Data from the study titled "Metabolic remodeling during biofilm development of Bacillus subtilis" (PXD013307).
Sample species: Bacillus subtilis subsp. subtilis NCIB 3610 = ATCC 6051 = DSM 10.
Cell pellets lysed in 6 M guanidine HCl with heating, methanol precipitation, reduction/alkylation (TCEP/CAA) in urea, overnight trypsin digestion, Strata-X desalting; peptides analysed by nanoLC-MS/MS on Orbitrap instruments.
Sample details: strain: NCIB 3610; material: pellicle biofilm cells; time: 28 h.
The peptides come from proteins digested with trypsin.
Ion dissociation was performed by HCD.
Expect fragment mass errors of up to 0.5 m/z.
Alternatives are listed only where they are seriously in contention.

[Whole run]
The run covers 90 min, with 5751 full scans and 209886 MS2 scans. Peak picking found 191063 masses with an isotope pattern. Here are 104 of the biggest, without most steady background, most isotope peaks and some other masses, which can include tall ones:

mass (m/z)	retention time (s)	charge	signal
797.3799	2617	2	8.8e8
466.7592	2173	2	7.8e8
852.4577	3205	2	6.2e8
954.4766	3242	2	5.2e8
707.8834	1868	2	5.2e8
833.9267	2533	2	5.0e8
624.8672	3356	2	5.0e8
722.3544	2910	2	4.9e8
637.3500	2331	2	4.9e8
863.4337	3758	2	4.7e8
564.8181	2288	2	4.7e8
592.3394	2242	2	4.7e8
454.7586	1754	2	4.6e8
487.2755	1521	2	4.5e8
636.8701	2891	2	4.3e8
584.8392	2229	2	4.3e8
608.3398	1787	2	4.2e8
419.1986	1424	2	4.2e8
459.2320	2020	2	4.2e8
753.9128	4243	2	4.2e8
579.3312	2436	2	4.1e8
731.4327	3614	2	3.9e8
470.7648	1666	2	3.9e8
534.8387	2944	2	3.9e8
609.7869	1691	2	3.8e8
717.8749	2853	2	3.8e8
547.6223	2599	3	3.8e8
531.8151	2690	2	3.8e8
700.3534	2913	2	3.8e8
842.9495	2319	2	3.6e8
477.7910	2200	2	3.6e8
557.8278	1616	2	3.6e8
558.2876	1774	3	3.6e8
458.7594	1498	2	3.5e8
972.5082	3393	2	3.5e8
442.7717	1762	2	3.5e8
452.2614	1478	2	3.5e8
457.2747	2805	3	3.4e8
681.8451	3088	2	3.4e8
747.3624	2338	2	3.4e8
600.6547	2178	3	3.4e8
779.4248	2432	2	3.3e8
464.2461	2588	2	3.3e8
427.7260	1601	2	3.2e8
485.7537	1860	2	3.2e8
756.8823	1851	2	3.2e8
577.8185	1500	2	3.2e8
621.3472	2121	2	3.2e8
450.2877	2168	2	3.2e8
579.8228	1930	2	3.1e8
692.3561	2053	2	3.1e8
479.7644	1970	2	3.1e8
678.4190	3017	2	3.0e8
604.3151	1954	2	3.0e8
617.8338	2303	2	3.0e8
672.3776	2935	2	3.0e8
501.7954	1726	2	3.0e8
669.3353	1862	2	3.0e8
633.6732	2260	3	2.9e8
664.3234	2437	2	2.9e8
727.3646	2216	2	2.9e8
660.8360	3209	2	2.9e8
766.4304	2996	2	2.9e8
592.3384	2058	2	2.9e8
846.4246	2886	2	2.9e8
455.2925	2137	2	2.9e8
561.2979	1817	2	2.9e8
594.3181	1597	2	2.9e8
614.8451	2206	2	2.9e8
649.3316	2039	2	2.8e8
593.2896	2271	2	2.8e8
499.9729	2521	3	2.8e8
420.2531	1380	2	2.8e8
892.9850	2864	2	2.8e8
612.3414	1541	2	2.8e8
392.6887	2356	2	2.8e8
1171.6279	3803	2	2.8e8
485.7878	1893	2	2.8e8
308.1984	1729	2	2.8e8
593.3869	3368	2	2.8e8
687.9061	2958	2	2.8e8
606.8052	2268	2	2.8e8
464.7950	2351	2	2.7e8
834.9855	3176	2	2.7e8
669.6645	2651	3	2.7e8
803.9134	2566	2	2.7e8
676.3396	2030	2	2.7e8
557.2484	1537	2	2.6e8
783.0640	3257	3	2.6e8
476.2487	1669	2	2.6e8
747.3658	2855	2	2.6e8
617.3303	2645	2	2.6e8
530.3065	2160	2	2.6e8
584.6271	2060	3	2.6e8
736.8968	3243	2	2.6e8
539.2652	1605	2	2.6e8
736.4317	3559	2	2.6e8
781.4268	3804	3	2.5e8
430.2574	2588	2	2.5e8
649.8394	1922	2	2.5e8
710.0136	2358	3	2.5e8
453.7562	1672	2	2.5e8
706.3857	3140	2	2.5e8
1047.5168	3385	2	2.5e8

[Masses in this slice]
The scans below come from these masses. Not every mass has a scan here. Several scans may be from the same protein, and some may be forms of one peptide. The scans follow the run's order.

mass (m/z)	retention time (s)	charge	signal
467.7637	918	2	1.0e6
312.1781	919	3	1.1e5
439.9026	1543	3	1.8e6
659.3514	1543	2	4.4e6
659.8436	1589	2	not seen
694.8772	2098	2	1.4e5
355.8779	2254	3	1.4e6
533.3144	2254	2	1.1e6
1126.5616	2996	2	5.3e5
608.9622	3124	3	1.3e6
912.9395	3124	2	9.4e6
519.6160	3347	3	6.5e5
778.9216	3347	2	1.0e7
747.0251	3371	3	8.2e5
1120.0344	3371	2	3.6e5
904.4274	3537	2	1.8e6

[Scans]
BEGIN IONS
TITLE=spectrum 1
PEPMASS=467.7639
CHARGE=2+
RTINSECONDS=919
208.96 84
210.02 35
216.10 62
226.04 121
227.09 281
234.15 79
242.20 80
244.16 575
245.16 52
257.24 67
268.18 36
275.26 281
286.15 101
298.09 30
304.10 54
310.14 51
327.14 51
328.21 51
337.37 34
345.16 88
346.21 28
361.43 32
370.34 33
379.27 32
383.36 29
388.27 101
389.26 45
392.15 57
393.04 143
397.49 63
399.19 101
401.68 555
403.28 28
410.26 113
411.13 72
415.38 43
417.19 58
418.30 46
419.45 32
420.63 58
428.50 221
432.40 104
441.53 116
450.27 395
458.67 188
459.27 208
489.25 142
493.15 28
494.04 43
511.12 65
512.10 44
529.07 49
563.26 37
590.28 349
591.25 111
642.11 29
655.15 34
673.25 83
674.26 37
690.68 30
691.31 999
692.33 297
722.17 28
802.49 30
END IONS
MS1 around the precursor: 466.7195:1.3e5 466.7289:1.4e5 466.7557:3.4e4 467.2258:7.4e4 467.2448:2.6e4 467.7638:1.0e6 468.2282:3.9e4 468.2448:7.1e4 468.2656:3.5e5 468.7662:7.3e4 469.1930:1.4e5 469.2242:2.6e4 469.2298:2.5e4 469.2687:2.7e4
Peaks accounted for: 275.26 -> y2 | 388.27 -> y3 | 489.25 -> y4 | 590.28 -> y5 | 691.31 -> y6 | 410.26 -> y7 2+ | 244.16 -> b2 | 345.16 -> b3 | 257.24 -> y2-H2O | 370.34 -> y3-H2O | 802.49 -> y7-NH3 | 226.04 -> b2-H2O | 227.09 -> b2-NH3 | 327.14 -> b3-H2O | 216.10 -> a2 | 458.67 -> parent-H2O 2+ | 591.25 -> y5 iso1 | 692.33 -> y6 iso1
Plausible peptides:
* DQTTTIKK	99%

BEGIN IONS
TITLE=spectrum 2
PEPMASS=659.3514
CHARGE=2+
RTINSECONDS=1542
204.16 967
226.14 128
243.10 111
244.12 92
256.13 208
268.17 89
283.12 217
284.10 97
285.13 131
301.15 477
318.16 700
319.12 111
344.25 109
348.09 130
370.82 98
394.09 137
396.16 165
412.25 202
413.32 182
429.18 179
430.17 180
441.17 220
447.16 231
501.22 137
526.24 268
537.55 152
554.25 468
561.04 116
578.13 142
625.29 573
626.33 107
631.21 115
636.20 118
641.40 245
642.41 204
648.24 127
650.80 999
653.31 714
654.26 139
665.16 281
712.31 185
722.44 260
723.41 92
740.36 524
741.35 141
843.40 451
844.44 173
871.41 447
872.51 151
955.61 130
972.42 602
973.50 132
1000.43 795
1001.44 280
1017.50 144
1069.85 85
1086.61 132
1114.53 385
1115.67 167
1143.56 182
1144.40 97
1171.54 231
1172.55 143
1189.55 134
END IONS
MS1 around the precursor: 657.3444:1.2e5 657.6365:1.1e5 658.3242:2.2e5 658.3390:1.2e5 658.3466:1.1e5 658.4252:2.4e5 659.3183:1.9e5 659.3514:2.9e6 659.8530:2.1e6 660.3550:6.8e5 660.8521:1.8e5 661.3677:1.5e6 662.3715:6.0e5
Peaks accounted for: 204.16 -> y2 | 318.16 -> y3 | 447.16 -> y4 | 578.13 -> y5 | 665.16 -> y6 | 285.13 -> b2 | 441.17 -> b4 | 554.25 -> b5 | 653.31 -> b6 | 740.36 -> b7 | 370.82 -> b7 2+ | 871.41 -> b8 | 1000.43 -> b9 | 1114.53 -> b10 | 1171.54 -> b11 | 429.18 -> y4-H2O | 648.24 -> y6-NH3 | 268.17 -> b2-NH3 | 722.44 -> b7-H2O | 526.24 -> a5 | 430.17 -> y4-NH3 or y8-H2O 2+ | 1143.56 -> y11-H2O or a11 | 654.26 -> b6 iso1 | 723.41 -> b7-H2O iso1 | 741.35 -> b7 iso1 | 872.51 -> b8 iso1 | 1001.44 -> b9 iso1 | 1115.67 -> b10 iso1 | 1172.55 -> b11 iso1
Plausible peptides:
* RQGVLVSMENGK	99%

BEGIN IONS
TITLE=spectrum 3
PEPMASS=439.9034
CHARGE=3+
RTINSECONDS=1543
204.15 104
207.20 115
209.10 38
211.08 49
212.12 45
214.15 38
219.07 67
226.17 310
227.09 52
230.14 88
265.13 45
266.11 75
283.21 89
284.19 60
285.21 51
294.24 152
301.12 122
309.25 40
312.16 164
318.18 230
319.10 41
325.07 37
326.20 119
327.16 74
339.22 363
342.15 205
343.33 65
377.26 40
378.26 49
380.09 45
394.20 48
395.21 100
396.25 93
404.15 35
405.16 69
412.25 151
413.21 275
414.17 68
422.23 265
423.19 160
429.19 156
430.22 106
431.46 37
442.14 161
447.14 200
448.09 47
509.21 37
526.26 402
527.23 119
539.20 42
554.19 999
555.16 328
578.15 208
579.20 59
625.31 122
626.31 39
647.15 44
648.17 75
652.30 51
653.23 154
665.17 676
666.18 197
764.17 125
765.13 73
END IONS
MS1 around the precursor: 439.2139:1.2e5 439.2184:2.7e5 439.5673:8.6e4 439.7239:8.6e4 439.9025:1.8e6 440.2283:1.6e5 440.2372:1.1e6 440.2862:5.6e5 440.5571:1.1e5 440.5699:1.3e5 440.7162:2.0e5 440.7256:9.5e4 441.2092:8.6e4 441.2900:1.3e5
Same neutral mass as scan 2, at another charge and at about the same time. Shared peaks include scan 2's b5, b6, y2, y4, y5 and y6.
Peaks accounted for: 204.15 -> y2 | 447.14 -> y4 | 578.15 -> y5 | 665.17 -> y6 | 764.17 -> y7 | 342.15 -> b3 | 554.19 -> b5 | 653.23 -> b6 | 301.12 -> y3-NH3 | 429.19 -> y4-H2O | 526.26 -> a5 | 318.18 -> y3 or b6-H2O 2+ | 448.09 -> y4 iso1 | 555.16 -> b5 iso1 | 579.20 -> y5 iso1 | 666.18 -> y6 iso1 | 765.13 -> y7 iso1
Plausible peptides:
* RQGVLVSMENGK	99%

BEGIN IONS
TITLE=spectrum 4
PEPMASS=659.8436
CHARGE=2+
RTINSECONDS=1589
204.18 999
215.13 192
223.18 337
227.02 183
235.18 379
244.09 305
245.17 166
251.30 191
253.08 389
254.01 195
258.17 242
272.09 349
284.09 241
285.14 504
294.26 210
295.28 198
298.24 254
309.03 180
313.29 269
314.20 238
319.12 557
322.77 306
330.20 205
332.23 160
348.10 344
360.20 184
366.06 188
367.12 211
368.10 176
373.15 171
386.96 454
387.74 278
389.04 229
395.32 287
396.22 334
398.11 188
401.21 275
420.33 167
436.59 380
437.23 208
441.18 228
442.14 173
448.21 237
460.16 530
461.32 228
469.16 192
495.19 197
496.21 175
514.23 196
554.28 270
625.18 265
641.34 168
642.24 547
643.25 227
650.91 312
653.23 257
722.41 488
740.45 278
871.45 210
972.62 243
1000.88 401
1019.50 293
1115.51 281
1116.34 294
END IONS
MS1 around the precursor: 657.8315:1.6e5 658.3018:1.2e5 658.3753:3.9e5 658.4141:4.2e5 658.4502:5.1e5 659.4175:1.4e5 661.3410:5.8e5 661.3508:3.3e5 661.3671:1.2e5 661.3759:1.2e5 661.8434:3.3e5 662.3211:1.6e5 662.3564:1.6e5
Compared with scan 2, the neutral mass is about 0.98 Da heavier. Shared peaks include that scan's b2, b4, b5, b7, b8 and y2.
Peaks accounted for: 204.18 -> y2 | 319.12 -> y3 | 448.21 -> y4 | 285.14 -> b2 | 441.18 -> b4 | 554.28 -> b5 | 740.45 -> b7 | 871.45 -> b8 | 1115.51 -> b10 | 722.41 -> b7-H2O | 650.91 -> parent-H2O 2+
Plausible peptides:
* RQGVLVSMEN[Deamidated]GK	98%

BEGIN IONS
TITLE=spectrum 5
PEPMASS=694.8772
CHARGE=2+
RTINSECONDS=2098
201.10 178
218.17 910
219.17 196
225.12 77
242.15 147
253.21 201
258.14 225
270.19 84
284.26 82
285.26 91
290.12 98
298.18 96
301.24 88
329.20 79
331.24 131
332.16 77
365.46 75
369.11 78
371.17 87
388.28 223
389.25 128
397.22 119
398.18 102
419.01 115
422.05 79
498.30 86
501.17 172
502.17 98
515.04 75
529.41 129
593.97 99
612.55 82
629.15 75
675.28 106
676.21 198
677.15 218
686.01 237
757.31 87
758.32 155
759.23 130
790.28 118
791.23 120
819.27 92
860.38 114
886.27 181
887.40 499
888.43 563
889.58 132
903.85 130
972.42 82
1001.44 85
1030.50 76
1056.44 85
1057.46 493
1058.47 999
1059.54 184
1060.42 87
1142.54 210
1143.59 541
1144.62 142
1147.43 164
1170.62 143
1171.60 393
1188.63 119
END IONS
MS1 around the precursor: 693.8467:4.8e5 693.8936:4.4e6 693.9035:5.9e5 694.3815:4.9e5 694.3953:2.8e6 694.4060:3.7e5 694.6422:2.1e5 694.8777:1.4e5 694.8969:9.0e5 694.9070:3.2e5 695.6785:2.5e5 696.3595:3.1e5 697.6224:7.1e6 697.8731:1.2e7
Peaks accounted for: none made
Plausible peptides: unassigned

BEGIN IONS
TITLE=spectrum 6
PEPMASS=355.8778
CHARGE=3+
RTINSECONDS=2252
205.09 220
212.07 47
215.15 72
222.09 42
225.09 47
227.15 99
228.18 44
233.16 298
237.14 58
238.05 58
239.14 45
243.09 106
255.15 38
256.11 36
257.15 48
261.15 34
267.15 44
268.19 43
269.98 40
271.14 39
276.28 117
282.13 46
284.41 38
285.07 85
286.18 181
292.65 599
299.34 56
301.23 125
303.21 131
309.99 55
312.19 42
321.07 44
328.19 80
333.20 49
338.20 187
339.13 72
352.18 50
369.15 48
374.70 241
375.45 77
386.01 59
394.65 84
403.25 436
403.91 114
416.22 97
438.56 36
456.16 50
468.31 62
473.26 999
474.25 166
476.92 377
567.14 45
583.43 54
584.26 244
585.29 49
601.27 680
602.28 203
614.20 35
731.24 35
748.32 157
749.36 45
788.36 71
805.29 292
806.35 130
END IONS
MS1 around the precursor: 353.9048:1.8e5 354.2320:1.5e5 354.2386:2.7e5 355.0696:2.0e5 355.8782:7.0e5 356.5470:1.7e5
Peaks accounted for: 303.21 -> y2 | 416.22 -> y3 | 473.26 -> y4 | 237.14 -> y4 2+ | 601.27 -> y5 | 301.23 -> y5 2+ | 748.32 -> y6 | 374.70 -> y6 2+ | 805.29 -> y7 | 403.25 -> y7 2+ | 476.92 -> y8 2+ | 261.15 -> b2 | 285.07 -> y2-H2O | 286.18 -> y2-NH3 | 584.26 -> y5-NH3 | 243.09 -> b2-H2O | 233.16 -> b4 2+ or a2 | 474.25 -> y4 iso1 | 585.29 -> y5-NH3 iso1 | 602.28 -> y5 iso1 | 749.36 -> y6 iso1 | 806.35 -> y7 iso1
Plausible peptides:
* IFGFQGLKR	99%

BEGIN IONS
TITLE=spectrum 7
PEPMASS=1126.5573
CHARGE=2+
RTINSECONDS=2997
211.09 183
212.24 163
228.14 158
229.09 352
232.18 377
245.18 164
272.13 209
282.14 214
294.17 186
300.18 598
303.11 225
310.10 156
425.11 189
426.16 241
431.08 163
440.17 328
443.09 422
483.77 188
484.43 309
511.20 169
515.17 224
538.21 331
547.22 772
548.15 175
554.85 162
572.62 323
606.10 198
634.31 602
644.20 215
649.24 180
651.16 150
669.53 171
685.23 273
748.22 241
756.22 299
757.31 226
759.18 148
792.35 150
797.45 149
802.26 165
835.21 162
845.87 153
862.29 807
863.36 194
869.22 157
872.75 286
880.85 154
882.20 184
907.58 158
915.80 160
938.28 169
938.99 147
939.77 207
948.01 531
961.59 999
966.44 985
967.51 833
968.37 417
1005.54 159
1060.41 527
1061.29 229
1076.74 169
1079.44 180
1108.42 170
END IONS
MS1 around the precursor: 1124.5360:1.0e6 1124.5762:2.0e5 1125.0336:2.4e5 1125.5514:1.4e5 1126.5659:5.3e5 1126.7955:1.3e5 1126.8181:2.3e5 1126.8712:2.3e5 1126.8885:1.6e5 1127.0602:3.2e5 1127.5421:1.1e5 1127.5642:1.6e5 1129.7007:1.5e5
Peaks accounted for: 232.18 -> y2 | 303.11 -> y3 | 547.22 -> y5 | 634.31 -> y6 | 748.22 -> y7 | 862.29 -> y8 | 961.59 -> y9 | 1060.41 -> y10 | 792.35 -> y14 2+ | 948.01 -> y17 2+ | 229.09 -> b2 | 669.53 -> b6 | 797.45 -> b7 | 211.09 -> b2-H2O | 538.21 -> b5-H2O | 651.16 -> b6-H2O | 548.15 -> y5 iso1 | 863.36 -> y8 iso1 | 1061.29 -> y10 iso1
Plausible peptides:
* IDEPTLQM[Oxidation]TFVVNNSPFAGR	99%

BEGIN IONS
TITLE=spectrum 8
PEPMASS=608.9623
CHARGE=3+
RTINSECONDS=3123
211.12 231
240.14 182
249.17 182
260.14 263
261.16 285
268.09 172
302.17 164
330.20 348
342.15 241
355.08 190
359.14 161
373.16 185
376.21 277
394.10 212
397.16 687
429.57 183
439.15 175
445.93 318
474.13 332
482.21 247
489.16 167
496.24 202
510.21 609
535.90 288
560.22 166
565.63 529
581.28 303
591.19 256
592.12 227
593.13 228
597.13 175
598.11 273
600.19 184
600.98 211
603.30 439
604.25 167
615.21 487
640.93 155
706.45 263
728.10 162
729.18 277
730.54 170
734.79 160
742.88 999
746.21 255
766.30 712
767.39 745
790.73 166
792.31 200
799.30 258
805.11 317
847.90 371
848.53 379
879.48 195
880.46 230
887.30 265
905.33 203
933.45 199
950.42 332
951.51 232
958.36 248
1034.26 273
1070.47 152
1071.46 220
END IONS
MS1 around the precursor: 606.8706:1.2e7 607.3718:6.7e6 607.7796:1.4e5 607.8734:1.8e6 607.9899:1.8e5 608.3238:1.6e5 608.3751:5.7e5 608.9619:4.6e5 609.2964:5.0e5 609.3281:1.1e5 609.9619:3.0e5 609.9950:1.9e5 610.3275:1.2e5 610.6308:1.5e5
Peaks accounted for: 260.14 -> y2 | 373.16 -> y3 | 603.30 -> y5 | 302.17 -> y5 2+ | 766.30 -> y6 | 879.48 -> y7 | 950.42 -> y8 | 848.53 -> y14 2+ | 615.21 -> b5 | 746.21 -> b6 | 933.45 -> y8-NH3 | 355.08 -> b3-NH3 | 597.13 -> b5-H2O | 598.11 -> b5-NH3 | 729.18 -> b6-NH3 | 474.13 -> y4 or b8 2+ | 604.25 -> y5 iso1 | 951.51 -> y8 iso1
Plausible peptides:
* QQDENMEALYETIIK	99%

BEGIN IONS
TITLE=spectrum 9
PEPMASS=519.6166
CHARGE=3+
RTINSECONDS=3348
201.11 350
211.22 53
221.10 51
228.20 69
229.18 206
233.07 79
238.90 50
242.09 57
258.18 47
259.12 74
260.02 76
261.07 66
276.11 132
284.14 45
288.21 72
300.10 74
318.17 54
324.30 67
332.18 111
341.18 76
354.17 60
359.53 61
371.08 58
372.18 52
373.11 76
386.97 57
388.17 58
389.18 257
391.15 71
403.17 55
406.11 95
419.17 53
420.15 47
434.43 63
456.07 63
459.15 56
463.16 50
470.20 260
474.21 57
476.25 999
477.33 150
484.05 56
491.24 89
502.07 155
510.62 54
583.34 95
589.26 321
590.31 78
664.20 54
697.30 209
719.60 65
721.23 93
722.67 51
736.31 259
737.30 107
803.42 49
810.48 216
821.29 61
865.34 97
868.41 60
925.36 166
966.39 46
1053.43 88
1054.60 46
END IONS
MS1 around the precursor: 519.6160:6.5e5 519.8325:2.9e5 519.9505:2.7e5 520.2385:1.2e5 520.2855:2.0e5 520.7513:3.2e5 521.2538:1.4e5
Peaks accounted for: 276.11 -> y2 | 389.18 -> y3 | 476.25 -> y4 | 589.26 -> y5 | 736.31 -> y6 | 865.34 -> y7 | 966.39 -> y8 | 1053.43 -> y9 | 284.14 -> b3 | 341.18 -> b4 | 821.29 -> b8 | 459.15 -> y4-NH3 | 477.33 -> y4 iso1 | 590.31 -> y5 iso1 | 737.30 -> y6 iso1 | 1054.60 -> y9 iso1
Plausible peptides:
* GLIGYSTEFLSLTR	99%

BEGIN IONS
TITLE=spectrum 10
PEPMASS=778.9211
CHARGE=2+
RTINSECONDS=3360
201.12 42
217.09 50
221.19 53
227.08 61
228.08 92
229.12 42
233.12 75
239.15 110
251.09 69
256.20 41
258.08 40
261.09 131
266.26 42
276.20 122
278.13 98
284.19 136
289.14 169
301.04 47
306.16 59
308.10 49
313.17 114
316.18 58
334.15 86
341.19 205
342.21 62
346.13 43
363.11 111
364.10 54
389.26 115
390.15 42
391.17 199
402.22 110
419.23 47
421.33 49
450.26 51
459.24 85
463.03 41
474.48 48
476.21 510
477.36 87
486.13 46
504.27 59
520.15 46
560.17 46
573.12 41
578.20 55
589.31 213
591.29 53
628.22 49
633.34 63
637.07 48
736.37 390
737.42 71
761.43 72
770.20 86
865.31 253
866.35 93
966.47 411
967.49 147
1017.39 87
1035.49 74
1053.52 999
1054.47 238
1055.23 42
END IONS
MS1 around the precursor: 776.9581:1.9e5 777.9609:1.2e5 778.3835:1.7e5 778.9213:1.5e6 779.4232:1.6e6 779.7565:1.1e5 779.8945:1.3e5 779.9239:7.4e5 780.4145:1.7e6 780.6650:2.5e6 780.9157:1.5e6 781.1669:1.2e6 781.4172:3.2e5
Same neutral mass as scan 9, in a different charge state and at about the same time. Shared peaks include scan 9's y2, y3, y4, y5, y6, y7, y8 and y9.
Peaks accounted for: 276.20 -> y2 | 389.26 -> y3 | 476.21 -> y4 | 589.31 -> y5 | 736.37 -> y6 | 865.31 -> y7 | 966.47 -> y8 | 1053.52 -> y9 | 284.19 -> b3 | 341.19 -> b4 | 504.27 -> b5 | 591.29 -> b6 | 258.08 -> y2-H2O | 459.24 -> y4-NH3 | 1035.49 -> y9-H2O | 266.26 -> b3-H2O | 256.20 -> a3 | 313.17 -> a4 | 770.20 -> parent-H2O 2+ | 390.15 -> y3 iso1 | 477.36 -> y4 iso1 | 737.42 -> y6 iso1 | 866.35 -> y7 iso1 | 967.49 -> y8 iso1 | 1054.47 -> y9 iso1
Plausible peptides:
* GLIGYSTEFLSLTR	99%

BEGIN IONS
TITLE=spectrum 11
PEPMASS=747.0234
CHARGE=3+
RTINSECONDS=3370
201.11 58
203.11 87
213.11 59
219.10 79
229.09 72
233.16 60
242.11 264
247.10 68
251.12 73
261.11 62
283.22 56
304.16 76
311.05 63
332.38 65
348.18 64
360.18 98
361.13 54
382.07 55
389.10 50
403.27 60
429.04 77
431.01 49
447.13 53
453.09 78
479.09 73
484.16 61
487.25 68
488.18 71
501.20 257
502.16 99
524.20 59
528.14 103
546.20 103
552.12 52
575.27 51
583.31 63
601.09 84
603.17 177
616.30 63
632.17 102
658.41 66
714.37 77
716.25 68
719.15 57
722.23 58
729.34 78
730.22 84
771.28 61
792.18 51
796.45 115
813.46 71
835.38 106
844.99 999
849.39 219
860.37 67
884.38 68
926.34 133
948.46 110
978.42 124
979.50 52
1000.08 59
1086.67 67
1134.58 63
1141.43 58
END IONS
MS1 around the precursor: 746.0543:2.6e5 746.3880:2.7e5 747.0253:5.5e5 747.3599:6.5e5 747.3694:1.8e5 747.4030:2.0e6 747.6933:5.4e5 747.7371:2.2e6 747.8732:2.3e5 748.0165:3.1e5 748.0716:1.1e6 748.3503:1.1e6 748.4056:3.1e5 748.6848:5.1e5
Peaks accounted for: 501.20 -> y4 | 632.17 -> y5 | 792.18 -> y6 | 849.39 -> y7 | 978.42 -> y8 | 1141.43 -> y9 | 403.27 -> b4 | 601.09 -> b6 | 714.37 -> b7 | 813.46 -> b8 | 213.11 -> b2-H2O | 583.31 -> b6-H2O | 203.11 -> a2 | 979.50 -> y8 iso1
Plausible peptides:
* MVDGVVLVVDAYEGC[Carbamidomethyl]MPQTR	99%

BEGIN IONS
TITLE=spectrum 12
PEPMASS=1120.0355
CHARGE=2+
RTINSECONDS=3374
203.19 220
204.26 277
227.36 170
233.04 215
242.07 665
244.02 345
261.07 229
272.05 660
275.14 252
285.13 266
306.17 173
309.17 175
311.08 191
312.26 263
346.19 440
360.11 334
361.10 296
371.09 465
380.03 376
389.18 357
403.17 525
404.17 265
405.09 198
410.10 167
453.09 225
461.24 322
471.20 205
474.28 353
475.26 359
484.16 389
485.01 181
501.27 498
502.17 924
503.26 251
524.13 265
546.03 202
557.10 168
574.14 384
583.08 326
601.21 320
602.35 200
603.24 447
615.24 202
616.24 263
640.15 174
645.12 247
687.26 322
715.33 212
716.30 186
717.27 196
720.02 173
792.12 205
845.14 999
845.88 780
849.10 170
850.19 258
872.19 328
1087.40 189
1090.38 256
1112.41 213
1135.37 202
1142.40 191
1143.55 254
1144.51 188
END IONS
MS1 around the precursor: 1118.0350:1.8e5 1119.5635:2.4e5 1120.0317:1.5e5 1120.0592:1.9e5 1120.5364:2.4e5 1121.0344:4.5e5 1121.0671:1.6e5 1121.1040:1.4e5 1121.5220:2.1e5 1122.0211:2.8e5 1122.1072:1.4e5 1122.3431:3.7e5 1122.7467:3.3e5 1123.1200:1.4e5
Same neutral mass as scan 11, in a different charge state and at about the same time. Shared peaks include that scan's b4, b6, y4 and y6.
Peaks accounted for: 501.27 -> y4 | 792.12 -> y6 | 346.19 -> b3 | 403.17 -> b4 | 502.17 -> b5 | 601.21 -> b6 | 615.24 -> y5-NH3 | 203.19 -> a2 | 503.26 -> b5 iso1
Plausible peptides:
* MVDGVVLVVDAYEGC[Carbamidomethyl]MPQTR	90%

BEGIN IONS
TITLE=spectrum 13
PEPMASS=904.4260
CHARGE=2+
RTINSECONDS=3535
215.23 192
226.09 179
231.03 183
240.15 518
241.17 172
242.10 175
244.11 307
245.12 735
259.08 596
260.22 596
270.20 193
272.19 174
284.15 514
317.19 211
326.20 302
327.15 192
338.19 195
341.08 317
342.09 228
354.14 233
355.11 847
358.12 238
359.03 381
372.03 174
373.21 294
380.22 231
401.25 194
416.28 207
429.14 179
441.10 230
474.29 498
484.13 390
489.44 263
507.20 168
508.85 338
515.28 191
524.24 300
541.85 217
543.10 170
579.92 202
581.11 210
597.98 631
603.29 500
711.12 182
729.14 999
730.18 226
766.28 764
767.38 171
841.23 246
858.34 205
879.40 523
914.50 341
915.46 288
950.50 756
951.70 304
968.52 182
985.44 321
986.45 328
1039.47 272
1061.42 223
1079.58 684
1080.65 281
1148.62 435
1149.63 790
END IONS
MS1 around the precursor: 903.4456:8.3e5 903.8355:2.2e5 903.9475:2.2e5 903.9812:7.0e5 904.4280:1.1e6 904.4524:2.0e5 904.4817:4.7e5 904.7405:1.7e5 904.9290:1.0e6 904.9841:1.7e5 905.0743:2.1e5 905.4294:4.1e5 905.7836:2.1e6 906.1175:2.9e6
Against scan 8, this peptide measures about 17.03 Da lighter. The peaks in common include that scan's y3, y5, y6, y7 and y8. Shifted by that mass: scan 8's b5 to 597.98, b6 to 729.14.
Peaks accounted for: 373.21 -> y3 | 474.29 -> y4 | 603.29 -> y5 | 766.28 -> y6 | 879.40 -> y7 | 950.50 -> y8 | 1079.58 -> y9 | 240.15 -> b2 | 355.11 -> b3 | 484.13 -> b4 | 597.98 -> b5 | 729.14 -> b6 | 858.34 -> b7 | 242.10 -> y2-H2O | 338.19 -> b3-NH3 | 581.11 -> b5-NH3 | 711.12 -> b6-H2O | 841.23 -> b7-NH3 | 730.18 -> b6 iso1 | 767.38 -> y6 iso1 | 951.70 -> y8 iso1 | 1080.65 -> y9 iso1
Plausible peptides:
* [Gln->pyro-Glu]-QQDENMEALYETIIK	99%

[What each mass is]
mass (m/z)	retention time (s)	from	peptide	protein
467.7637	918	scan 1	DQTTTIKK	bipA
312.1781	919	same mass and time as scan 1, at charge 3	DQTTTIKK	bipA
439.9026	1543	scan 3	RQGVLVSMENGK	bipA
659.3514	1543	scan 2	RQGVLVSMENGK	bipA
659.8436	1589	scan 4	RQGVLVSMEN[Deamidated]GK	bipA
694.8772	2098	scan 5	unknown	-
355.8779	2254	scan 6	IFGFQGLKR	bipA
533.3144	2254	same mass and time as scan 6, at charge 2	IFGFQGLKR	bipA
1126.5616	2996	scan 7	IDEPTLQM[Oxidation]TFVVNNSPFAGR	bipA
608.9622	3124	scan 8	QQDENMEALYETIIK	bipA
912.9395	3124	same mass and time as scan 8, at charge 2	QQDENMEALYETIIK	bipA
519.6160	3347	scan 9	GLIGYSTEFLSLTR	bipA
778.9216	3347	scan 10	GLIGYSTEFLSLTR	bipA
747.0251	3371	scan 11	MVDGVVLVVDAYEGC[Carbamidomethyl]MPQTR	bipA
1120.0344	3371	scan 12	MVDGVVLVVDAYEGC[Carbamidomethyl]MPQTR	bipA
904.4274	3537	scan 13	[Gln->pyro-Glu]-QQDENMEALYETIIK	bipA

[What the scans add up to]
- Scans 1, 2, 3, 4, 6, 7, 8, 9, 10, 11, 12 and 13: 7 peptides of Large ribosomal subunit assembly factor BipA (bipA, O07631). These scans cover residues 93-112, 180-194, 256-264, 304-323, 449-462, 486-497 and 554-561 of its 612 residues.